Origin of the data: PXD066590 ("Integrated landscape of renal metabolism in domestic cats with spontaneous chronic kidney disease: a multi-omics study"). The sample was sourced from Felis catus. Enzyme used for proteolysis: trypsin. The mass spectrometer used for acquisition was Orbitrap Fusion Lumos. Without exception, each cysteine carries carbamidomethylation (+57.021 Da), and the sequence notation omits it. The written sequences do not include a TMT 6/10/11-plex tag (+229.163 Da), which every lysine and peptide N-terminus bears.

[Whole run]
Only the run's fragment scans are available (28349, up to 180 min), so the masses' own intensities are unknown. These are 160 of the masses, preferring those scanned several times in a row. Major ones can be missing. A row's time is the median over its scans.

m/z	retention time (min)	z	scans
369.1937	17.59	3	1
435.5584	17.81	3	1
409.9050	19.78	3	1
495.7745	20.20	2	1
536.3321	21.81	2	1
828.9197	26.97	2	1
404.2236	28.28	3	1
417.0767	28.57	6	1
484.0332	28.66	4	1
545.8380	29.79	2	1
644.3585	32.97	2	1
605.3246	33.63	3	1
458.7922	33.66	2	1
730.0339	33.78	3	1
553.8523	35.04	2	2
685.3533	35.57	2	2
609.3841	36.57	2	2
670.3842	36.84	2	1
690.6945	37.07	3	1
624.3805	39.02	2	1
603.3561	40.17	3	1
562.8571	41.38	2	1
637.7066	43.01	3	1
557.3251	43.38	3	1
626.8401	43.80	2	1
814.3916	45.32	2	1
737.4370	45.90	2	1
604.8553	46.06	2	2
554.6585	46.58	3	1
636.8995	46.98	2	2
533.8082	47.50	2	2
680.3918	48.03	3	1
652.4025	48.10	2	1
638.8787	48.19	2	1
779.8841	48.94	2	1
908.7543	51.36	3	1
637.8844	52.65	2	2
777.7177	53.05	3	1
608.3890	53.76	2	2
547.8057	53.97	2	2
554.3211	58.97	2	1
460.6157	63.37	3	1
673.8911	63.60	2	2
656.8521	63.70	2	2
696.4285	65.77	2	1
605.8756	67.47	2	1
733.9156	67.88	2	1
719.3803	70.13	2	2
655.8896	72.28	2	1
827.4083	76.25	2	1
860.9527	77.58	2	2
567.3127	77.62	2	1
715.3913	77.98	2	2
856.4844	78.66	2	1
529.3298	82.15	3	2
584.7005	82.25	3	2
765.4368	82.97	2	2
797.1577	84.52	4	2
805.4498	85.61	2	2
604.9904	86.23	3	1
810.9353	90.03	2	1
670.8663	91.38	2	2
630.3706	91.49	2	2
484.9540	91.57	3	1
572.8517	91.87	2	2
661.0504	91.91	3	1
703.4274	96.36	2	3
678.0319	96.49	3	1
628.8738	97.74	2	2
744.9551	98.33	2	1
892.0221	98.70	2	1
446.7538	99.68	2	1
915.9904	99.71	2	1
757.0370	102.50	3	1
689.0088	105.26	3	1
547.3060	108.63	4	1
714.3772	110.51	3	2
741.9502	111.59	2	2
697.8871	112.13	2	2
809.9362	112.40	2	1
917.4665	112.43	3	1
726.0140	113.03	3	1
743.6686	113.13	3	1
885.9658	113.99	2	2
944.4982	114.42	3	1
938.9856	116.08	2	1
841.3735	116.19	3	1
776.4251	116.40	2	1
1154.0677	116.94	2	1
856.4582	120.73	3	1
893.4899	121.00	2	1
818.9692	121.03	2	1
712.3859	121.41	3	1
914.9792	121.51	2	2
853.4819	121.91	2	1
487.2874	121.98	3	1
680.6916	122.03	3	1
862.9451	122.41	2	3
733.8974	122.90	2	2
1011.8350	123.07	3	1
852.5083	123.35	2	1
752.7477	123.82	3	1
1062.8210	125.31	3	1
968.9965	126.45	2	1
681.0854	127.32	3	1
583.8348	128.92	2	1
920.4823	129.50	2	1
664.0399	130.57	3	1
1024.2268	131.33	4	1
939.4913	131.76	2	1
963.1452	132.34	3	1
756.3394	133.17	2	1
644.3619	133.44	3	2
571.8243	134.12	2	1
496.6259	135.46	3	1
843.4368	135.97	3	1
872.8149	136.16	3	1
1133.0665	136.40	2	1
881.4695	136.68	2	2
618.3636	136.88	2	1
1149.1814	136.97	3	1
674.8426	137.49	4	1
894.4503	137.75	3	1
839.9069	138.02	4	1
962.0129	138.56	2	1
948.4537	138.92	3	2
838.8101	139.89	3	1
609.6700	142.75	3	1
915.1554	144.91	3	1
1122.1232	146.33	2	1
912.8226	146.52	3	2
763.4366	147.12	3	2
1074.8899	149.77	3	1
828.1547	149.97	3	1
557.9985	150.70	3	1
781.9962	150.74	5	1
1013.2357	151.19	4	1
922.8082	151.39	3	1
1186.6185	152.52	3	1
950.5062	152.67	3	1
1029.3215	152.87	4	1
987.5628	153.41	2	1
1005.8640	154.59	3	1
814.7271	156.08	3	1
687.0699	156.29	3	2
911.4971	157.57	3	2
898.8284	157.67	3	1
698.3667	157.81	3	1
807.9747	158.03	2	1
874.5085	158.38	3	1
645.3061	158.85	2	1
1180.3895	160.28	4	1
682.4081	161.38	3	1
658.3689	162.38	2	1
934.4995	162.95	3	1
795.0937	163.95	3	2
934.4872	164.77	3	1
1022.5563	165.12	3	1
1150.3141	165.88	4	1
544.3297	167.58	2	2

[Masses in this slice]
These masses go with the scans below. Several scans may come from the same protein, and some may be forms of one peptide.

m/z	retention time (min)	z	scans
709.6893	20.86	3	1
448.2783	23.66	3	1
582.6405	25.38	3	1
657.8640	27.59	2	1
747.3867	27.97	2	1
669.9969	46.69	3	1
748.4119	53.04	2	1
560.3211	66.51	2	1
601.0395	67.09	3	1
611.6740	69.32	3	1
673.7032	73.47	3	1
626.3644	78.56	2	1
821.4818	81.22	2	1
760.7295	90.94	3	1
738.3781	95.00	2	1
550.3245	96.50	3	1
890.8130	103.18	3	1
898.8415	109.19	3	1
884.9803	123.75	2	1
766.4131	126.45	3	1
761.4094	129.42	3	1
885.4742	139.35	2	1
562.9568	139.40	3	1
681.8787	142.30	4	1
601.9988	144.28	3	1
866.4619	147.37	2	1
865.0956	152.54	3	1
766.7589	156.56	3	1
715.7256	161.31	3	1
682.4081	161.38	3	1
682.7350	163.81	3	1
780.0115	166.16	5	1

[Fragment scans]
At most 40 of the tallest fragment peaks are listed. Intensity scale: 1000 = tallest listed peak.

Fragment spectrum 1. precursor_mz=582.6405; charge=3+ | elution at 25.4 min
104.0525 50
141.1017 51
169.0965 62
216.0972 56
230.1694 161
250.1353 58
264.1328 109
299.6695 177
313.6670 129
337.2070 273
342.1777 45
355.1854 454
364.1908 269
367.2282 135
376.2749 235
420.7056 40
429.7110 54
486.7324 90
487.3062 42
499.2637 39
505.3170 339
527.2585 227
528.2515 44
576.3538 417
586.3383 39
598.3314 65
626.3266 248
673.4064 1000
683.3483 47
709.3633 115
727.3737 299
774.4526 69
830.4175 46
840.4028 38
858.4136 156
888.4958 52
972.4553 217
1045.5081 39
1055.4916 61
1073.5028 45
Proposed peptides:
1) HCVTMNTPAEK - 0.99
From: PROP1-like PPR domain-containing protein (LRPPRC, A0ABI7XU63)
Marked peaks: 673.4064 (y4); 355.1854 (b4-H2O^2+); 576.3538 (y3); 505.3170 (y2); 727.3737 (b4); 337.2070 (y4^2+); 364.1908 (b4^2+); 626.3266 (b3); 376.2749 (y1); 527.2585 (b2); 972.4553 (b6); 230.1694 (whole tag); 858.4136 (b5); 367.2282 (b1); 313.6670 (b3^2+); 709.3633 (b4-H2O); 264.1328 (b2^2+); 486.7324 (b6^2+); 774.4526 (y5); 598.3314 (a3); 169.0965 (internal-PA); 1055.4916 (b7-H2O); 216.0972 (internal-NT); 429.7110 (b5^2+); 888.4958 (y6); 141.1017 (internal-PA-CO); 104.0525 (immonium M); 830.4175 (a5); 1073.5028 (b7); 528.2515 (b7-H2O^2+); 487.3062 (y2-H2O); 420.7056 (b5-H2O^2+); 499.2637 (a2); 1045.5081 (a7); 840.4028 (b5-H2O)

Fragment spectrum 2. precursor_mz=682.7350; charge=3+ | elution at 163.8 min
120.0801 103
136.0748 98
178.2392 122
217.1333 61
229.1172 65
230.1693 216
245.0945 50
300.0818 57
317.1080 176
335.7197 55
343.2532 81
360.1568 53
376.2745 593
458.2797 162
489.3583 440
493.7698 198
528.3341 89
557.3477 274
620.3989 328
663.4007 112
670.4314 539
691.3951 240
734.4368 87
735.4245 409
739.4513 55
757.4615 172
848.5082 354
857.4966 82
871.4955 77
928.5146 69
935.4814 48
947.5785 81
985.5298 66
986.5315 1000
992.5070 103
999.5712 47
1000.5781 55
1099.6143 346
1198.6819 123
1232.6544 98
Proposed peptides:
1) LDVLSNDLVIN(deam)MLK - 0.99
From: Fructose-1,6-bisphosphatase 1 (FBP1, A0ABI7WF20)
Marked peaks: 986.5315 (b7); 376.2745 (y1); 670.4314 (b4); 489.3583 (y2); 735.4245 (y4); 848.5082 (y5); 1099.6143 (b8); 620.3989 (y3); 557.3477 (b3); 230.1693 (whole tag); 317.1080 (internal-SND); 757.4615 (b5); 458.2797 (b2); 1198.6819 (b9); 343.2532 (b1); 947.5785 (y6); 229.1172 (internal-DL); 739.4513 (b5-H2O); 360.1568 (internal-IN(deam)M)

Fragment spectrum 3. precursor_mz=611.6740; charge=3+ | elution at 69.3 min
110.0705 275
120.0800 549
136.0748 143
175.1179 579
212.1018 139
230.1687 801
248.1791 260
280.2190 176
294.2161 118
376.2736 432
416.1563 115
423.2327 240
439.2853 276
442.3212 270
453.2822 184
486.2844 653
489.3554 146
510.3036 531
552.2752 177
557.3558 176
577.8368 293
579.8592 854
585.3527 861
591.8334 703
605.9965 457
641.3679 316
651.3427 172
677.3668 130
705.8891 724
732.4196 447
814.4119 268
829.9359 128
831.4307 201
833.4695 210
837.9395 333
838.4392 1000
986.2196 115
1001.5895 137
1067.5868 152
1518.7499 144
Proposed peptides:
1) KGNFNYVEFTR - 0.99
From: EF-hand domain-containing protein (MYL9, A0ABI8AEB7)
Marked peaks: 230.1687 (whole tag); 705.8891 (b8^2+); 591.8334 (b6^2+); 175.1179 (y1); 120.0800 (immonium F); 510.3036 (b5^2+); 605.9965 (precursor-NH3^3+); 641.3679 (b7^2+); 814.4119 (y6); 423.2327 (y3); 453.2822 (b4^2+); 552.2752 (y4); 651.3427 (y5); 136.0748 (immonium Y); 1001.5895 (b5-H2O); 294.2161 (b1^2+)

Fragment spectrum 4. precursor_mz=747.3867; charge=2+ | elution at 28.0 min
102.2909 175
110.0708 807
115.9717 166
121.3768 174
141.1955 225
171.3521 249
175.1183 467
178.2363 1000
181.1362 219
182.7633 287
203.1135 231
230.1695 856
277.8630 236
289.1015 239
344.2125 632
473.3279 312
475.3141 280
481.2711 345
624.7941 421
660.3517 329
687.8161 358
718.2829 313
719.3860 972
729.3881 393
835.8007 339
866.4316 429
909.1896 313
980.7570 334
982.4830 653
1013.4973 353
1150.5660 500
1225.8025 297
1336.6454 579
Proposed peptides:
1) NHFTVAQYER - 0.99
From: Sulfotransferase (LOC101086557, A0ABI7X3L8)
Marked peaks: 230.1695 (whole tag); 110.0708 (immonium H); 344.2125 (b1); 1150.5660 (y9); 175.1183 (y1); 866.4316 (y7); 729.3881 (b4); 1013.4973 (y8); 481.2711 (b2)

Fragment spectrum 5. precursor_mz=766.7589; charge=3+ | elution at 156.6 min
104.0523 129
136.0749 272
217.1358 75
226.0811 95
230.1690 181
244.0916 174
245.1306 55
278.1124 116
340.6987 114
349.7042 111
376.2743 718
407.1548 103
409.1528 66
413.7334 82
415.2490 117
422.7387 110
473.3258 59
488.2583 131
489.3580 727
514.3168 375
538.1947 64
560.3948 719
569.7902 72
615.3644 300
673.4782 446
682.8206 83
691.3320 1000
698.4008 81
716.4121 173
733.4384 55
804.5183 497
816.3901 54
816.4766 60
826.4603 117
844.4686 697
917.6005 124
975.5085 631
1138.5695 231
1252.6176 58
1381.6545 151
Proposed peptides:
1) NAVTTQMYNEIMLALK - 0.99
From: Enoyl-CoA delta isomerase 2 (ECI2, A0ABI8A1W1)
Marked peaks: 489.3580 (y2); 560.3948 (y3); 376.2743 (y1); 844.4686 (b6); 975.5085 (b7); 804.5183 (y5); 673.4782 (y4); 514.3168 (b3); 615.3644 (b4); 136.0749 (immonium Y); 1138.5695 (b8); 230.1690 (whole tag); 244.0916 (internal-NE); 716.4121 (b5); 1381.6545 (b10); 104.0523 (immonium M); 917.6005 (y6); 826.4603 (b6-H2O); 415.2490 (b2); 278.1124 (internal-YN); 407.1548 (internal-YNE); 226.0811 (internal-NE-H2O); 698.4008 (b5-H2O); 217.1358 (internal-IM-CO); 409.1528 (internal-MYN); 538.1947 (internal-MYNE); 816.4766 (a6); 1252.6176 (b9); 245.1306 (internal-IM)

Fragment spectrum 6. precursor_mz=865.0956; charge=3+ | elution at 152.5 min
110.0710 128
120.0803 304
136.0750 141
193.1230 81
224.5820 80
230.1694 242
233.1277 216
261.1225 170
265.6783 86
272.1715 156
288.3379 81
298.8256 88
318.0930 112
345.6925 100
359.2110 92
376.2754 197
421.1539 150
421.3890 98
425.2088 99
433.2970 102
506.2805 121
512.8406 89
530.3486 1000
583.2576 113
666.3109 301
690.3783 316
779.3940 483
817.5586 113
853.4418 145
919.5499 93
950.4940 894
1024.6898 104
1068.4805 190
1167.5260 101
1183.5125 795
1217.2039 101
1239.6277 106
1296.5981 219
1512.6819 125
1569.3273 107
Proposed peptides:
1) EFCISSDDLFSLPYCPGK - 0.99
From: Thioredoxin reductase 1, cytoplasmic (TXNRD1, A0ABI7XWG7)
Marked peaks: 530.3486 (y3); 950.4940 (y6); 1183.5125 (b8); 779.3940 (b4); 690.3783 (y4); 120.0803 (immonium F); 666.3109 (b3); 230.1694 (whole tag); 1296.5981 (b9); 233.1277 (internal-PY-CO); 376.2754 (y1); 1068.4805 (b7); 261.1225 (internal-PY); 421.1539 (internal-PYC); 853.4418 (y5); 136.0750 (immonium Y); 1512.6819 (b11-H2O); 506.2805 (b2); 318.0930 (internal-SDD); 433.2970 (y2); 345.6925 (y4^2+); 359.2110 (b1); 265.6783 (y3^2+)

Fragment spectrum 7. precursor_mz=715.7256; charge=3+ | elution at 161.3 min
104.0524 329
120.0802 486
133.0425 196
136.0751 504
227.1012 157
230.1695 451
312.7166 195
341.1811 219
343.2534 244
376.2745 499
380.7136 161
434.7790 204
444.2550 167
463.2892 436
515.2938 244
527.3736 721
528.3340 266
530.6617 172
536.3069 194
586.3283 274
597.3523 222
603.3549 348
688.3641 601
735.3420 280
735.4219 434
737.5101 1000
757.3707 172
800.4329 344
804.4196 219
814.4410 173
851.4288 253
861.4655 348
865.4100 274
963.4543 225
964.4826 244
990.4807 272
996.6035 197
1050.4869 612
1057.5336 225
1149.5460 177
Proposed peptides:
1) VVVPLMGAVSDLCEALSR - 0.90
From: Ubiquitin carboxyl-terminal hydrolase (USP4, A0ABI7ZS86)
Marked peaks: 737.5101 (b5); 527.3736 (b3); 1050.4869 (y9); 230.1695 (whole tag); 104.0524 (immonium M); 735.3420 (y6); 963.4543 (y8); 996.6035 (b8); 133.0425 (immonium C(cam)); 1149.5460 (y10)

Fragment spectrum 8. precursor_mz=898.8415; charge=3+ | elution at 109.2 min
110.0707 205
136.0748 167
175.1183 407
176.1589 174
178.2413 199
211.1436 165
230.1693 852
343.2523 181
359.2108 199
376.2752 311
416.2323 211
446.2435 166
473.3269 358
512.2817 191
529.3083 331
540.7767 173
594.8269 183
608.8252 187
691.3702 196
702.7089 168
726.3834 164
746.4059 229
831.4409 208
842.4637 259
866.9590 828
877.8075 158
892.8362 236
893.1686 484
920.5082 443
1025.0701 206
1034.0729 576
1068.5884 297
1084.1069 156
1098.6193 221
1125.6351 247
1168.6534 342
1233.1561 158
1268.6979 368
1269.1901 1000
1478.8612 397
Proposed peptides:
1) ESLSGQAASRPLVASVGLNVPASVR - 0.99
From: Cytochrome b-c1 complex subunit Rieske, mitochondrial (UQCRFS1, A0ABI7W692)
Marked peaks: 230.1693 (whole tag); 1034.0729 (b19^2+); 893.1686 (precursor-NH3^3+); 920.5082 (b17^2+); 175.1183 (y1); 1478.8612 (y15); 1168.6534 (y24^2+); 529.3083 (y5); 1068.5884 (y22^2+); 842.4637 (b15^2+); 892.8362 (precursor-H2O^3+); 1098.6193 (y11); 831.4409 (b6); 1025.0701 (y21^2+); 359.2108 (b1); 512.2817 (y5-NH3); 608.8252 (b10^2+); 446.2435 (b2); 211.1436 (internal-PL)

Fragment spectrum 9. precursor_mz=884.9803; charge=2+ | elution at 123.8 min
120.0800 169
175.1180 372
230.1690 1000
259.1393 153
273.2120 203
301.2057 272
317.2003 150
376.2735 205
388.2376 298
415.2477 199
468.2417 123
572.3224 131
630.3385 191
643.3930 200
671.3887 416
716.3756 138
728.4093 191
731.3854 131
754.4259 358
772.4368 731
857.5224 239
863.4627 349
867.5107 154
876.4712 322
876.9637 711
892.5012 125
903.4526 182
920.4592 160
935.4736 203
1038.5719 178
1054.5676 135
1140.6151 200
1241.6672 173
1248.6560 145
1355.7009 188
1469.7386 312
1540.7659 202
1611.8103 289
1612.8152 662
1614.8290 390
Proposed peptides:
1) ANNTTFGLAAGVFTR - 0.90
From: Aldehyde dehydrogenase domain-containing protein (ALDH9A1, A0ABI7W1M2)
Marked peaks: 230.1690 (whole tag); 175.1180 (y1); 876.4712 (precursor-NH3^2+); 301.2057 (b1); 935.4736 (b7); 273.2120 (a1); 415.2477 (b2); 630.3385 (b4); 1038.5719 (y10); 120.0800 (immonium F); 259.1393 (y2-NH3); 731.3854 (b5)

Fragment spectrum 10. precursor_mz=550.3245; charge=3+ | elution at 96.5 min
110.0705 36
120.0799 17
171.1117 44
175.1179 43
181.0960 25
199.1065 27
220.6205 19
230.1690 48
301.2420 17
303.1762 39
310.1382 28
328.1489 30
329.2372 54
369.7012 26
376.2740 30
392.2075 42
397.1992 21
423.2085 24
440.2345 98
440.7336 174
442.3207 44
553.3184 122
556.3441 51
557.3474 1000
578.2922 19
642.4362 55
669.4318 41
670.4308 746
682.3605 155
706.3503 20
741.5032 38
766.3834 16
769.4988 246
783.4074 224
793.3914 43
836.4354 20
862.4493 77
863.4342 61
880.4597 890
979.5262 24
Proposed peptides:
1) VLDIVPTEIHQR - 0.99
From: Fructose-1,6-bisphosphatase 1 (FBP1, A0ABI7WF20)
Marked peaks: 557.3474 (b3); 880.4597 (y7); 670.4308 (b4); 769.4988 (b5); 783.4074 (y6); 440.7336 (y7^2+); 682.3605 (y5); 553.3184 (y4); 440.2345 (y3); 862.4493 (y7-H2O); 863.4342 (y7-NH3); 642.4362 (a4); 329.2372 (b1); 230.1690 (whole tag); 171.1117 (internal-PT-CO); 442.3207 (b2); 175.1179 (y1); 392.2075 (y6^2+); 303.1762 (y2); 741.5032 (a5); 110.0705 (immonium H); 328.1489 (internal-PTE); 310.1382 (internal-PTE-H2O); 199.1065 (internal-PT); 181.0960 (internal-PT-H2O); 979.5262 (y8); 423.2085 (y3-NH3); 706.3503 (internal-PTEIHQ); 578.2922 (internal-PTEIH); 220.6205 (y3^2+); 301.2420 (a1); 766.3834 (y6-NH3)

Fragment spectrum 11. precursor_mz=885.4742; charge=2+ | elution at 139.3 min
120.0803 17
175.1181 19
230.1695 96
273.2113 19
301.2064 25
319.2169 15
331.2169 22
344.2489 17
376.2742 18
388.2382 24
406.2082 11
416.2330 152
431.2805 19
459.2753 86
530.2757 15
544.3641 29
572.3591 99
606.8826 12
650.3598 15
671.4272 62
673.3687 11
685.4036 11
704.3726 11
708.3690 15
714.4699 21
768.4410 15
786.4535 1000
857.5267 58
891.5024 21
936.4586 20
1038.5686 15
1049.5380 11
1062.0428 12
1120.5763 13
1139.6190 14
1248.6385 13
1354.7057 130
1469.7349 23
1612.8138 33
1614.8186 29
Relative to scan 9, the neutral mass is about 0.99 Da heavier. Shared peaks include that scan's b1, y1 and y10. Shifted by that mass: scan 9's b2 to 416.2330, b7 to 936.4586.
Proposed peptides:
1) AN(deam)NTTFGLAAGVFTR - 0.99
From: Aldehyde dehydrogenase domain-containing protein (ALDH9A1, A0ABI7W1M2)
Marked peaks: 416.2330 (b2); 1354.7057 (y13); 230.1695 (whole tag); 301.2064 (b1); 388.2382 (a2); 1469.7349 (y14); 891.5024 (y9); 936.4586 (b7); 175.1181 (y1); 273.2113 (a1); 120.0803 (immonium F); 530.2757 (b3); 650.3598 (y6); 1038.5686 (y10); 1139.6190 (y11); 1248.6385 (b11); 1120.5763 (b9); 1049.5380 (b8); 704.3726 (y7-NH3); 406.2082 (y3-NH3)

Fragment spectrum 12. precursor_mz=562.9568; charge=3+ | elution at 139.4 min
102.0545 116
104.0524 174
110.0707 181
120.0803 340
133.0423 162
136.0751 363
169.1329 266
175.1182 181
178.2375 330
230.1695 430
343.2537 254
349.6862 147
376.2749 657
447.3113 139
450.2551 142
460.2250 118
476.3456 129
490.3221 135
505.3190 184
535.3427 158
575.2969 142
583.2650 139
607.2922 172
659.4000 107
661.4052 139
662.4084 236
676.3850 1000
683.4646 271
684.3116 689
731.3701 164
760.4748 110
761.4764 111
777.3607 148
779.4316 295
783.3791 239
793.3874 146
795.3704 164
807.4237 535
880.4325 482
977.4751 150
Proposed peptides: none found

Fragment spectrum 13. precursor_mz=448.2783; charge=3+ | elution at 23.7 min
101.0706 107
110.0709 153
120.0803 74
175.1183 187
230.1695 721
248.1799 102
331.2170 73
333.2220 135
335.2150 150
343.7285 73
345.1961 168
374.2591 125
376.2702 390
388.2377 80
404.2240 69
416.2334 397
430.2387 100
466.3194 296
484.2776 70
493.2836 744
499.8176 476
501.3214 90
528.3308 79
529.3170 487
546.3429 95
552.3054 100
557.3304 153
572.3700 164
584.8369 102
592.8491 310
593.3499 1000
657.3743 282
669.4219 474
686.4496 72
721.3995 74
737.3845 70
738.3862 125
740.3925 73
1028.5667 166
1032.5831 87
Proposed peptides:
1) DALQPGRK - 0.98
From: Fructose-1,6-bisphosphatase 1 (FBP1, A0ABI7WF20)
Marked peaks: 230.1695 (whole tag); 529.3170 (b3); 499.8176 (y7^2+); 669.4219 (y4-NH3); 416.2334 (b2); 376.2702 (y1); 657.3743 (b4); 345.1961 (b1); 572.3700 (y3-NH3); 335.2150 (y4-NH3^2+); 101.0706 (immonium Q); 501.3214 (a3); 388.2377 (a2); 343.7285 (y4^2+); 686.4496 (y4); 484.2776 (b7^2+)

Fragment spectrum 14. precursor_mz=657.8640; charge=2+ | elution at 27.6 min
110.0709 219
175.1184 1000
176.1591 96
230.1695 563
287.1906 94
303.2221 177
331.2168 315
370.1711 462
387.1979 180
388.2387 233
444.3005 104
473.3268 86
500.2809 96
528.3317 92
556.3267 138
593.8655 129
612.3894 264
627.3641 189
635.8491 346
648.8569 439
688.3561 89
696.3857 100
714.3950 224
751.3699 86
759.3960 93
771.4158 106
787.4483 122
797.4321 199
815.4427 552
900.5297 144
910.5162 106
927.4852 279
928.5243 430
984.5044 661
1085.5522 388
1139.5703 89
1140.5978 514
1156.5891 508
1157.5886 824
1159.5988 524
Proposed peptides:
1) TGPAASTLPDR - 0.99
From: Protein disulfide-isomerase (P4HB, A0ABI7YP54)
Marked peaks: 175.1184 (y1); 984.5044 (y10); 230.1695 (whole tag); 815.4427 (b7); 1140.5978 (b10); 370.1711 (y3-NH3); 648.8569 (precursor-H2O^2+); 928.5243 (b8); 331.2168 (b1); 927.4852 (y9); 388.2387 (b2); 714.3950 (b6); 797.4321 (b7-H2O); 627.3641 (b5); 387.1979 (y3); 303.2221 (a1); 900.5297 (a8); 556.3267 (b4); 787.4483 (a7); 910.5162 (b8-H2O); 696.3857 (b6-H2O); 500.2809 (y4); 759.3960 (y7); 528.3317 (a4); 688.3561 (y6)

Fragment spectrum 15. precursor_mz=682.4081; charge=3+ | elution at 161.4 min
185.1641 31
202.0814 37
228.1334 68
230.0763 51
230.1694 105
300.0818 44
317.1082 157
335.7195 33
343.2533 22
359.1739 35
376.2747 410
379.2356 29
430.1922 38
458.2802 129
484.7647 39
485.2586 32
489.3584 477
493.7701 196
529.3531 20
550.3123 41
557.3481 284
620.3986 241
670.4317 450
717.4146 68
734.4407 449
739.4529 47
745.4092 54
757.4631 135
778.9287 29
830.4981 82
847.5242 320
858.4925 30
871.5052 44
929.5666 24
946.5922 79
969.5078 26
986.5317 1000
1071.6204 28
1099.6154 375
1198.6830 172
Compared with scan 2, the neutral mass is about 0.98 Da lighter. Recurring here: scan 2's b4, b5, b7, b8, b9, y1, y2 and y3. Shifted by that mass: that scan's y4 to 734.4407, y5 to 847.5242, y6 to 946.5922.
Proposed peptides:
1) LDVLSNDLVINMLK - 0.99
From: Fructose-1,6-bisphosphatase 1 (FBP1, A0ABI7WF20)
Marked peaks: 986.5317 (b7); 489.3584 (y2); 670.4317 (b4); 734.4407 (y4); 376.2747 (y1); 1099.6154 (b8); 847.5242 (y5); 557.3481 (b3); 620.3986 (y3); 1198.6830 (b9); 317.1082 (internal-SND); 757.4631 (b5); 458.2802 (b2); 230.1694 (whole tag); 830.4981 (y5-NH3); 946.5922 (y6); 228.1334 (internal-IN); 717.4146 (y4-NH3); 230.0763 (internal-ND); 739.4529 (b5-H2O); 871.5052 (b6); 430.1922 (internal-LSND); 202.0814 (internal-SN); 359.1739 (internal-INM); 1071.6204 (a8); 969.5078 (b7-NH3); 929.5666 (y6-NH3); 343.2533 (b1); 529.3531 (a3)

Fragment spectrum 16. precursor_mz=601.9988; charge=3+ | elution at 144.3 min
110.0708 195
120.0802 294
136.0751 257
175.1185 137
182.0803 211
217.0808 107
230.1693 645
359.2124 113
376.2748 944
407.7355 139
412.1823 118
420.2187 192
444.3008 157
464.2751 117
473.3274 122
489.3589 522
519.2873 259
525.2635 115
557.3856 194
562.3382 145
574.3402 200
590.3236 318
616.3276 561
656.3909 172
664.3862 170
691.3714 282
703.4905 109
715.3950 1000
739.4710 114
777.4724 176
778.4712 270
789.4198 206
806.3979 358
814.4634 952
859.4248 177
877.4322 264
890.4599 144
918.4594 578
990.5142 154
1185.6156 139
Proposed peptides:
1) EWAVVLADTAVTSGR - 0.99
From: B30.2/SPRY domain-containing protein (SPRYD4, A0ABI7XBX6)
Marked peaks: 715.3950 (b4); 814.4634 (b5); 230.1693 (whole tag); 616.3276 (b3); 806.3979 (y8); 590.3236 (y6); 691.3714 (y7); 877.4322 (y9); 519.2873 (y5); 420.2187 (y4); 859.4248 (y9-H2O); 990.5142 (y10); 175.1185 (y1); 359.2124 (b1); 217.0808 (internal-DT)

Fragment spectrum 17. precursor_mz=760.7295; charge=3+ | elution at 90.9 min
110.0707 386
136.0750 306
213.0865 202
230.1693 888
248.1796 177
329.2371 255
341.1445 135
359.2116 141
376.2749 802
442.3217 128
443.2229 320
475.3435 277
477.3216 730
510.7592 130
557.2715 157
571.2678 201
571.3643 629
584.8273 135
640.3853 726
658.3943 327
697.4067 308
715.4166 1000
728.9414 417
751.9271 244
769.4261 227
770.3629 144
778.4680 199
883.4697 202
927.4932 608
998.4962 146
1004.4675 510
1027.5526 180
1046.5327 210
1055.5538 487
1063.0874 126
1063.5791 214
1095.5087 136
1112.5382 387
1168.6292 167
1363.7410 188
Proposed peptides:
1) VIESGPDQLNDNEYTK - 0.99
From: [Pyruvate dehydrogenase [acetyl-transferring]]-phosphatase 1, mitochondrial (PDP1, A0ABI7ZAV3)
Marked peaks: 715.4166 (b5); 230.1693 (whole tag); 376.2749 (y1); 477.3216 (y2); 640.3853 (y3); 571.3643 (b3); 927.4932 (b7); 1055.5538 (b8); 1112.5382 (y7); 658.3943 (b4); 697.4067 (b5-H2O); 136.0750 (immonium Y); 329.2371 (b1); 769.4261 (y4); 883.4697 (y5); 213.0865 (internal-PD); 1027.5526 (a8); 1168.6292 (b9); 998.4962 (y6); 1095.5087 (y7-NH3); 341.1445 (internal-PDQ); 442.3217 (b2)

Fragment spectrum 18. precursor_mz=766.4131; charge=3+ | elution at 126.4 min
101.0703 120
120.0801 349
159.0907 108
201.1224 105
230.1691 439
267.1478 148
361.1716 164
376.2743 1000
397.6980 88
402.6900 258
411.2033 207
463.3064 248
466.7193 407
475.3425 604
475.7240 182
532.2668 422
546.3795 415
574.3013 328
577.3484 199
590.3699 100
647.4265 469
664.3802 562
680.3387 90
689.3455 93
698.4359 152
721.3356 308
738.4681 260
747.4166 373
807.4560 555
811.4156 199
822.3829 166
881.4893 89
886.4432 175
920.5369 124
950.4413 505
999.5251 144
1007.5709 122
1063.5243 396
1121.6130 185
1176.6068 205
Proposed peptides:
1) GTGEM(ox)TQLLNSLCTAVK - 0.99
From: Fructose-1,6-bisphosphatase 1 (FBP1, A0ABI7WF20)
Marked peaks: 376.2743 (y1); 475.3425 (y2); 807.4560 (y5); 950.4413 (b7); 647.4265 (y4); 230.1691 (whole tag); 546.3795 (y3); 1063.5243 (b8); 574.3013 (b4); 721.3356 (b5); 1176.6068 (b9); 1121.6130 (y8); 886.4432 (b7-CH4SO); 822.3829 (b6); 999.5251 (b8-CH4SO); 920.5369 (y6); 1007.5709 (y7); 101.0703 (immonium Q); 201.1224 (internal-SL)

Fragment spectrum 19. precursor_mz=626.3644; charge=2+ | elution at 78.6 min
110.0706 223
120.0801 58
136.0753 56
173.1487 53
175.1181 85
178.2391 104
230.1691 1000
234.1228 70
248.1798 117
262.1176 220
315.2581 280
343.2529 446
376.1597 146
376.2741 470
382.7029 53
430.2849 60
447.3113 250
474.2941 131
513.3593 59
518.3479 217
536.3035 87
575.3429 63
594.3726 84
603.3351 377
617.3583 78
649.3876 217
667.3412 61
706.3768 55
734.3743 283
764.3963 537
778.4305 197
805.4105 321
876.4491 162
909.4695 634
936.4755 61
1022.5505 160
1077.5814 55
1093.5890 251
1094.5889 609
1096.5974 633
Proposed peptides:
1) IMEMAAK - 0.99
From: Aldehyde dehydrogenase domain-containing protein (ALDH9A1, A0ABI7W1M2)
Marked peaks: 230.1691 (whole tag); 909.4695 (y6); 376.2741 (y1); 343.2529 (b1); 603.3351 (b3); 805.4105 (b5); 734.3743 (b4); 315.2581 (a1); 447.3113 (y2); 518.3479 (y3); 649.3876 (y4); 778.4305 (y5); 876.4491 (b6); 474.2941 (b2); 617.3583 (precursor-H2O^2+); 575.3429 (a3); 430.2849 (y2-NH3); 706.3768 (a4)

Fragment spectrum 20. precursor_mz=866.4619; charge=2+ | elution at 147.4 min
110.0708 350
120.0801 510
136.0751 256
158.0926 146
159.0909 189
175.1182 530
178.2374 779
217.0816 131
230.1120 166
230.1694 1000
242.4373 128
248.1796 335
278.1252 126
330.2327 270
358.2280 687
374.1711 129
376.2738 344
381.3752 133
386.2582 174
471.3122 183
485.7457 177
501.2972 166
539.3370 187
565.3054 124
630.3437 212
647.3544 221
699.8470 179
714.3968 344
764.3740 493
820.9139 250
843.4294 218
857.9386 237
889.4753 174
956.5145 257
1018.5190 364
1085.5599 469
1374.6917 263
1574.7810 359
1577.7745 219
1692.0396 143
Proposed peptides:
1) QLQDELEMLVER - 0.99
From: 26S proteasome non-ATPase regulatory subunit 2 (PSMD2, A0ABI7YNY0)
Marked peaks: 230.1694 (whole tag); 358.2280 (b1); 175.1182 (y1); 1085.5599 (b7); 1018.5190 (y8); 714.3968 (b4); 330.2327 (a1); 1374.6917 (y11); 956.5145 (b6); 857.9386 (precursor-NH3^2+); 647.3544 (y5); 843.4294 (b5); 471.3122 (b2); 889.4753 (y7); 158.0926 (y1-NH3); 374.1711 (internal-LEM)

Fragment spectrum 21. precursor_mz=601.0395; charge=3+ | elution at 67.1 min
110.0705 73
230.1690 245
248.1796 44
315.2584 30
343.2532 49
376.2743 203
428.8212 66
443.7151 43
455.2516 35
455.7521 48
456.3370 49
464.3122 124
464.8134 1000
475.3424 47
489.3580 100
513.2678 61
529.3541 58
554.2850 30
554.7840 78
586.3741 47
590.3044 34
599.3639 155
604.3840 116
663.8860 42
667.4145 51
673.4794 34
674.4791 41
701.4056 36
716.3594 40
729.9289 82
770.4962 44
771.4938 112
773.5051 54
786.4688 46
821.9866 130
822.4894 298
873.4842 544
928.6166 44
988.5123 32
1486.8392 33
Proposed peptides:
1) LLKDPGN(deam)EVK - 0.95
From: Enoyl-CoA delta isomerase 2 (ECI2, A0ABI8A1W1)
Marked peaks: 464.8134 (b4^2+); 873.4842 (y6); 230.1690 (whole tag); 376.2743 (y1); 599.3639 (b7^2+); 604.3840 (y3); 729.9289 (y9^2+); 343.2532 (b1); 456.3370 (b2); 475.3424 (y2); 586.3741 (y3-H2O); 928.6166 (b4); 663.8860 (b8^2+); 701.4056 (y4-H2O); 988.5123 (y7); 315.2584 (a1)

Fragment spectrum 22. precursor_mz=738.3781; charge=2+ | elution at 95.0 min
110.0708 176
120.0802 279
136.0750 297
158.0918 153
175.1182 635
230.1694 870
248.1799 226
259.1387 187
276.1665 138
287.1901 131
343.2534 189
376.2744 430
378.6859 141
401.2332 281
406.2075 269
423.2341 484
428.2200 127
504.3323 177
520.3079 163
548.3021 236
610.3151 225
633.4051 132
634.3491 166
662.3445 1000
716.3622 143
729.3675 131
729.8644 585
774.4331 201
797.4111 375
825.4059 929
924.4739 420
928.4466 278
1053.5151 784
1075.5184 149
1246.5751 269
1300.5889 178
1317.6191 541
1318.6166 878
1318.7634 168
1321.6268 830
Proposed peptides:
1) GNFNYVEFTR - 0.99
From: EF-hand domain-containing protein (MYL9, A0ABI8AEB7)
Marked peaks: 662.3445 (b4); 825.4059 (b5); 230.1694 (whole tag); 1053.5151 (b7); 175.1182 (y1); 729.8644 (precursor-NH3^2+); 423.2341 (y3); 924.4739 (b6); 797.4111 (a5); 136.0750 (immonium Y); 401.2332 (b2); 120.0802 (immonium F); 928.4466 (y7); 406.2075 (y3-NH3); 548.3021 (b3); 259.1387 (y2-NH3); 634.3491 (a4); 520.3079 (a3); 158.0918 (y1-NH3); 1075.5184 (y8); 276.1665 (y2); 287.1901 (b1); 729.3675 (precursor-H2O^2+)

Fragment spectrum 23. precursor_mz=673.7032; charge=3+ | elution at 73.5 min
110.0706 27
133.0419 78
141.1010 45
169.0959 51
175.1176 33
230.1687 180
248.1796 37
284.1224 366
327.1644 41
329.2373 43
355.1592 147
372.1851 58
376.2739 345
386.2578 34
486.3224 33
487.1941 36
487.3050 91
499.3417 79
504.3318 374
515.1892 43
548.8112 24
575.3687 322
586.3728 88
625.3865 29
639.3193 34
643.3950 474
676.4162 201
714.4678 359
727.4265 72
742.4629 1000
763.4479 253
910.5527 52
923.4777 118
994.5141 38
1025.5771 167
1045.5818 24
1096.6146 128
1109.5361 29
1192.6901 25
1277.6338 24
Proposed peptides:
1) VGLSGVPADACSTAQK - 0.99
From: N-acylneuraminate cytidylyltransferase (CMAS, A0ABI7YXC5)
Marked peaks: 742.4629 (b6); 643.3950 (b5); 504.3318 (y2); 284.1224 (internal-PAD); 714.4678 (a6); 376.2739 (y1); 575.3687 (y3); 763.4479 (y5); 676.4162 (y4); 230.1687 (whole tag); 1025.5771 (b9); 355.1592 (internal-PADA); 1096.6146 (b10); 923.4777 (y6); 487.3050 (y2-NH3); 586.3728 (b4); 499.3417 (b3); 133.0419 (immonium C(cam)); 910.5527 (b8); 169.0959 (internal-PA); 141.1010 (internal-PA-CO); 329.2373 (b1); 515.1892 (internal-PADAC); 994.5141 (y7); 386.2578 (b2); 639.3193 (y10^2+); 486.3224 (y2-H2O); 625.3865 (b5-H2O); 1109.5361 (y8); 1277.6338 (y10)

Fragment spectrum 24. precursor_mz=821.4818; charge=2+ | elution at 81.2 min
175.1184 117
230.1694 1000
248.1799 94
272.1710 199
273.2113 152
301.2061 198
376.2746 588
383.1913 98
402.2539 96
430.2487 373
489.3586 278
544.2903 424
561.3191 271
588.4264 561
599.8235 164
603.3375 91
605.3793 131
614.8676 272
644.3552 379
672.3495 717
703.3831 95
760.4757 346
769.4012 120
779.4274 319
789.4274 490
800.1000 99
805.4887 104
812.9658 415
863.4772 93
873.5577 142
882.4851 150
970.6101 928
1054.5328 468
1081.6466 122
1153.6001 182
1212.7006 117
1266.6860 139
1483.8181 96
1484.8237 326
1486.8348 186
Proposed peptides:
1) AENQPIGDVLK - 0.99
From: PROP1-like PPR domain-containing protein (LRPPRC, A0ABI7XU63)
Marked peaks: 230.1694 (whole tag); 970.6101 (y7); 672.3495 (b4); 376.2746 (y1); 588.4264 (y3); 1054.5328 (b8); 544.2903 (b3); 812.9658 (precursor-NH3^2+); 644.3552 (a4); 430.2487 (b2); 760.4757 (y5); 489.3586 (y2); 301.2061 (b1); 1153.6001 (b9); 273.2113 (a1); 882.4851 (b6); 873.5577 (y6); 1266.6860 (b10); 1081.6466 (y8-NH3); 769.4012 (b5); 1212.7006 (y9); 383.1913 (internal-PIGD); 402.2539 (a2)

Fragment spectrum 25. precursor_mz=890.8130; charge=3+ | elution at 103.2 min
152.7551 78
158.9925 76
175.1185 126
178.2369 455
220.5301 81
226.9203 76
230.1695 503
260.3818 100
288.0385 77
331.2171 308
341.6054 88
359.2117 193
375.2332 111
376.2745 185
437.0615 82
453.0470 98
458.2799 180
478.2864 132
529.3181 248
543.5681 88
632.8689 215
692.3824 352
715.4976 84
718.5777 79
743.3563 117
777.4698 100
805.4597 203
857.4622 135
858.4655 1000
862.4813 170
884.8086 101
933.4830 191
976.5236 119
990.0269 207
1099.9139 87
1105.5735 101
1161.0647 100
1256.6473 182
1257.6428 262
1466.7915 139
Proposed peptides:
1) EVAYLGNEVSDEECLKK - 0.99
From: N-acylneuraminate cytidylyltransferase (CMAS, A0ABI7YXC5)
Marked peaks: 230.1695 (whole tag); 692.3824 (b4); 331.2171 (a1); 529.3181 (b3); 632.8689 (y6^2+); 990.0269 (y13^2+); 805.4597 (b5); 359.2117 (b1); 933.4830 (y12^2+); 376.2745 (y1); 458.2799 (b2); 862.4813 (b6); 1466.7915 (y8); 976.5236 (b7); 1105.5735 (b8); 884.8086 (precursor-H2O^3+); 777.4698 (a5)

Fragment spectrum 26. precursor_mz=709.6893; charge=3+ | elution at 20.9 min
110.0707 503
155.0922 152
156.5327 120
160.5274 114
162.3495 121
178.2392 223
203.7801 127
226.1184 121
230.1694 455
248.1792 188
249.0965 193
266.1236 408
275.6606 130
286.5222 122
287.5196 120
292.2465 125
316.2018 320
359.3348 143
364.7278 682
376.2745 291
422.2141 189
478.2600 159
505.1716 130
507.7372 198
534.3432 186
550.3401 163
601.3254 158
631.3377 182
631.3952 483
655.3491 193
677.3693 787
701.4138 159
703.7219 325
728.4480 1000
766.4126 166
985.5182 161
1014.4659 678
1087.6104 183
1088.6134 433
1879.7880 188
Proposed peptides:
1) HSQTTDDPQCPPGTK - 0.90
From: a variant or close relative of Collagen IV NC1 domain-containing protein (COL4A5, A0ABI7XRG3)
Marked peaks: 728.4480 (y5); 364.7278 (y5^2+); 1014.4659 (b7); 110.0707 (immonium H); 631.3952 (y4); 230.1694 (whole tag); 316.2018 (y4^2+); 376.2745 (y1); 507.7372 (b7^2+); 534.3432 (y3); 226.1184 (internal-PQ)

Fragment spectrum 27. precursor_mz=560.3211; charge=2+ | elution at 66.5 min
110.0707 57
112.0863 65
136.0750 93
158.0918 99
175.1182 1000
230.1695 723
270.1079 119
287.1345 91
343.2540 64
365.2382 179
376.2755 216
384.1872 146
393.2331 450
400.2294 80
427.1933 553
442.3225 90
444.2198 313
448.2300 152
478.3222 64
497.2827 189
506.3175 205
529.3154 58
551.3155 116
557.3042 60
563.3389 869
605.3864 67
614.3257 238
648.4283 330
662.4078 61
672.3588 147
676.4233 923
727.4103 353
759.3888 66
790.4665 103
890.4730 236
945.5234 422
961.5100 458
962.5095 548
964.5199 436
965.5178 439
Proposed peptides:
1) YLGIPGDR - 0.99
From: Thioredoxin reductase 1, cytoplasmic (TXNRD1, A0ABI7XWG7)
Marked peaks: 175.1182 (y1); 676.4233 (b4); 563.3389 (b3); 230.1695 (whole tag); 427.1933 (y4-NH3); 393.2331 (b1); 945.5234 (b7); 727.4103 (y7); 648.4283 (a4); 444.2198 (y4); 614.3257 (y6); 506.3175 (b2); 365.2382 (a1); 270.1079 (internal-PGD); 551.3155 (precursor-H2O^2+); 158.0918 (y1-NH3); 136.0750 (immonium Y); 112.0863 (immonium R-NH3); 478.3222 (a2); 557.3042 (y5)

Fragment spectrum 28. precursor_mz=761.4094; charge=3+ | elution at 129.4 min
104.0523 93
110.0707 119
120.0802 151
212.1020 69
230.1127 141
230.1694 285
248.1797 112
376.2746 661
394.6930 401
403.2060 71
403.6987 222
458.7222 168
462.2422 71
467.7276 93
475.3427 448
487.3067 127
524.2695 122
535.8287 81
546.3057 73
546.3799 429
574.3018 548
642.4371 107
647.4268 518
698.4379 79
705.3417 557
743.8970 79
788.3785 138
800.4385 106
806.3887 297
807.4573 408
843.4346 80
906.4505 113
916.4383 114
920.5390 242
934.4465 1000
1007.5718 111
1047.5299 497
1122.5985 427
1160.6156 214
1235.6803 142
Compared with scan 18, the neutral mass is about 15.01 Da lighter. The peaks in common include scan 18's b4, y1, y2, y3, y4, y5, y6 and y7.
Proposed peptides:
1) GTGEMTQLLN(deam)SLCTAVK - 0.99
From: Fructose-1,6-bisphosphatase 1 (FBP1, A0ABI7WF20)
Marked peaks: 934.4465 (b7); 376.2746 (y1); 705.3417 (b5); 574.3018 (b4); 647.4268 (y4); 1047.5299 (b8); 475.3427 (y2); 546.3799 (y3); 1122.5985 (y8); 807.4573 (y5); 806.3887 (b6); 230.1694 (whole tag); 920.5390 (y6); 1160.6156 (b9); 1235.6803 (y9); 230.1127 (internal-TQ); 788.3785 (b6-H2O); 916.4383 (b7-H2O); 906.4505 (a7); 1007.5718 (y7); 104.0523 (immonium M); 546.3057 (a4); 212.1020 (internal-TQ-H2O)

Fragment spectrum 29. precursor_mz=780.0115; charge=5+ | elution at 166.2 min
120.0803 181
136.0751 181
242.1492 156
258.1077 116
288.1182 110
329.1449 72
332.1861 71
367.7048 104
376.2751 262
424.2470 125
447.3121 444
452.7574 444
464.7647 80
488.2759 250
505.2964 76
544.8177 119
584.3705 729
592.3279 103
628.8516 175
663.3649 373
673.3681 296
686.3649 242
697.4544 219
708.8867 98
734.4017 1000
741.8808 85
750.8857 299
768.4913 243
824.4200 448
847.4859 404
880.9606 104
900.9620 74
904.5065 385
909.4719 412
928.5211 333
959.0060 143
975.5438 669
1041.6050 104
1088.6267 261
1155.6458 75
Proposed peptides:
1) FQSAAIGALQEASEAYLVGLFEDTNLCAIHAK - 0.99
From: a variant or close relative of Core Histone H2A/H2B/H3 domain-containing protein (A0ABI7YTW4)
Marked peaks: 734.4017 (b5); 584.3705 (y3); 975.5438 (b8); 824.4200 (y12^2+); 447.3121 (y2); 909.4719 (y14^2+); 847.4859 (b6); 904.5065 (b7); 663.3649 (b4); 928.5211 (y6); 750.8857 (y11^2+); 376.2751 (y1); 1088.6267 (b9); 768.4913 (y5); 686.3649 (y10^2+); 697.4544 (y4); 120.0803 (immonium F); 136.0751 (immonium Y); 628.8516 (y9^2+); 242.1492 (internal-LQ); 959.0060 (y15^2+); 258.1077 (internal-QE); 288.1182 (internal-EAS); 1041.6050 (y7); 880.9606 (y13^2+); 592.3279 (b3); 741.8808 (y11-H2O^2+); 464.7647 (y6^2+); 505.2964 (b2); 1155.6458 (y8); 900.9620 (y14-NH3^2+); 329.1449 (internal-QEA)

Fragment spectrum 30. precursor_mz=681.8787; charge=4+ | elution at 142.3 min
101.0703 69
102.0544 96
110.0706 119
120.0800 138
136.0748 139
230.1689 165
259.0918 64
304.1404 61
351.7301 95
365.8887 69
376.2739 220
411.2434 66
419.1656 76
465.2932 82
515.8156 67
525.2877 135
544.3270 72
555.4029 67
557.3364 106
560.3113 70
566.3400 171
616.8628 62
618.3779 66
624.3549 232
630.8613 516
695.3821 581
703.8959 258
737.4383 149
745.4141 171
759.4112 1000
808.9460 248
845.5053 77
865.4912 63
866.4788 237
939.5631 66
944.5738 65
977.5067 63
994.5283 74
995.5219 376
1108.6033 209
Proposed peptides:
1) KDINTTEEQVLEEIVNHVR - 0.99
From: Acyl-CoA synthetase short-chain family member 3, mitochondrial (ACSS3, A0ABI7XHX6)
Marked peaks: 759.4112 (b9^2+); 695.3821 (b8^2+); 630.8613 (b7^2+); 995.5219 (y8); 808.9460 (b10^2+); 866.4788 (y7); 624.3549 (y5); 1108.6033 (y9); 566.3400 (b6^2+); 230.1689 (whole tag); 737.4383 (y6); 525.2877 (y4); 110.0706 (immonium H); 557.3364 (b6-H2O^2+); 102.0544 (immonium E); 351.7301 (b2^2+); 465.2932 (b4^2+); 994.5283 (b13^2+); 101.0703 (immonium Q); 515.8156 (b5^2+); 411.2434 (y3); 259.0918 (internal-EE); 865.4912 (b11^2+); 977.5067 (y8-H2O)

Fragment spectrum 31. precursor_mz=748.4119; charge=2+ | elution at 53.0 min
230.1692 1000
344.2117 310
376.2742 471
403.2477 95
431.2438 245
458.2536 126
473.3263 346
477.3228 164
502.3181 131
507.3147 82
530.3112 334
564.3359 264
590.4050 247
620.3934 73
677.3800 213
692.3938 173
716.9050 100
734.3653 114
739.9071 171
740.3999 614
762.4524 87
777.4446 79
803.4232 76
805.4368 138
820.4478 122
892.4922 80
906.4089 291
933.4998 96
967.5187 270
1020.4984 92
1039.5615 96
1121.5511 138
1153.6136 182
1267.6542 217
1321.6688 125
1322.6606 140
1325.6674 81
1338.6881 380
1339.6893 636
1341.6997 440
Proposed peptides:
1) NNFEGDITK - 0.99
From: Protein disulfide-isomerase (P4HB, A0ABI7YP54)
Marked peaks: 230.1692 (whole tag); 376.2742 (y1); 344.2117 (b1); 906.4089 (b6); 590.4050 (y3); 477.3228 (y2); 458.2536 (b2); 734.3653 (b4); 762.4524 (y5)
Probably co-isolated: NSVFQQGMK (2+, m/z 748.92): 431.2438 (b2); 507.3147 (y2); 530.3112 (b3); 564.3359 (y3); 677.3800 (b4); 692.3938 (y4); 805.4368 (b5); 820.4478 (y5); 933.4998 (b6); 967.5187 (y6); 1121.5511 (b8); 1153.6136 (y8)

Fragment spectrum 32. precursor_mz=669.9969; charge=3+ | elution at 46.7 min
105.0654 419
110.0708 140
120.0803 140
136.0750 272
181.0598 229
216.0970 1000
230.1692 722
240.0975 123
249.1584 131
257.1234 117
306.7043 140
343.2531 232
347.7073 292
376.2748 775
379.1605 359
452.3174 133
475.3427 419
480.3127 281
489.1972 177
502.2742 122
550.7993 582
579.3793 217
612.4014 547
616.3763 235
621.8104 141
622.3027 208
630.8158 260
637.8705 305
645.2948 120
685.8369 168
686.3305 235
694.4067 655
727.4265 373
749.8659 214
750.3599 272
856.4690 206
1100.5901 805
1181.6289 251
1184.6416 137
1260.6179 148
Proposed peptides: no confident match

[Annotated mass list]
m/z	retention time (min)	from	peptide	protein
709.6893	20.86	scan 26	HSQTTDDPQCPPGTK	a variant or close relative of COL4A5
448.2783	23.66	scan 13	DALQPGRK	FBP1
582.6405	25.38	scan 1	HCVTMNTPAEK	LRPPRC
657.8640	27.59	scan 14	TGPAASTLPDR	P4HB
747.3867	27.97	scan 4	NHFTVAQYER	Sulfotransferase (A0ABI7X3L8)
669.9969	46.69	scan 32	unlabelled	-
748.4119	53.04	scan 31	NNFEGDITK	P4HB
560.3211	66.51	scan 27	YLGIPGDR	TXNRD1
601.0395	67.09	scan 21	LLKDPGN(deam)EVK	ECI2
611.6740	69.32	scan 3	KGNFNYVEFTR	MYL9
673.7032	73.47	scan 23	VGLSGVPADACSTAQK	CMAS
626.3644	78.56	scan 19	IMEMAAK	ALDH9A1
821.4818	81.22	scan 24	AENQPIGDVLK	LRPPRC
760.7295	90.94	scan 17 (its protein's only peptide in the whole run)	VIESGPDQLNDNEYTK	PDP1 (rests on one peptide)
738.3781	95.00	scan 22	GNFNYVEFTR	MYL9
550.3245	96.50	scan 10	VLDIVPTEIHQR	FBP1
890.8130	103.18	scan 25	EVAYLGNEVSDEECLKK	CMAS
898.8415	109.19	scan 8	ESLSGQAASRPLVASVGLNVPASVR	UQCRFS1
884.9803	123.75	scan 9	ANNTTFGLAAGVFTR	ALDH9A1
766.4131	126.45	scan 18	GTGEM(ox)TQLLNSLCTAVK	FBP1
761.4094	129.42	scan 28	GTGEMTQLLN(deam)SLCTAVK	FBP1
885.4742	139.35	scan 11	AN(deam)NTTFGLAAGVFTR	ALDH9A1
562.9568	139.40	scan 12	unlabelled	-
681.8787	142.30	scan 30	KDINTTEEQVLEEIVNHVR	ACSS3
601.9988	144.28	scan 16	EWAVVLADTAVTSGR	SPRYD4
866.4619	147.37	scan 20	QLQDELEMLVER	PSMD2
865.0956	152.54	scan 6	EFCISSDDLFSLPYCPGK	TXNRD1
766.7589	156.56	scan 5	NAVTTQMYNEIMLALK	ECI2
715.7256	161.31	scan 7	VVVPLMGAVSDLCEALSR	USP4
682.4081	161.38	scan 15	LDVLSNDLVINMLK	FBP1
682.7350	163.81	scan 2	LDVLSNDLVIN(deam)MLK	FBP1
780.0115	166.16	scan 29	FQSAAIGALQEASEAYLVGLFEDTNLCAIHAK	a variant or close relative of Core Histone H2A/H2B/H3 domain-containing protein (A0ABI7YTW4)

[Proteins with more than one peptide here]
- Scans 1 and 24: 2 peptides of PROP1-like PPR domain-containing protein (LRPPRC, A0ABI7XU63). These scans cover residues 379-389 and 683-693 of its 1404 residues.
- Scans 2, 10, 13, 15, 18 and 28: 4 peptides of Fructose-1,6-bisphosphatase 1 (FBP1, A0ABI7WF20). These scans cover residues 27-43, 74-87, 152-159 and 303-314 of its 338 residues.
- Scans 3 and 22: 2 peptides of EF-hand domain-containing protein (MYL9, A0ABI8AEB7). These scans cover residues 151-161 of its 172 residues.
- Scans 5 and 21: 2 peptides of Enoyl-CoA delta isomerase 2 (ECI2, A0ABI8A1W1). These scans cover residues 48-57 and 157-172 of its 389 residues.
- Scans 6 and 27: 2 peptides of Thioredoxin reductase 1, cytoplasmic (TXNRD1, A0ABI7XWG7). These scans cover residues 332-357 of its 662 residues.
- Scans 9, 11 and 19: 2 peptides of Aldehyde dehydrogenase domain-containing protein (ALDH9A1, A0ABI7W1M2). These scans cover residues 264-270 and 436-450 of its 518 residues.
- Scans 14 and 31: 2 peptides of Protein disulfide-isomerase (P4HB, A0ABI7YP54). These scans cover residues 135-145 and 216-224 of its 510 residues.
- Scans 23 and 25: 2 peptides of N-acylneuraminate cytidylyltransferase (CMAS, A0ABI7YXC5). These scans cover residues 367-399 of its 434 residues.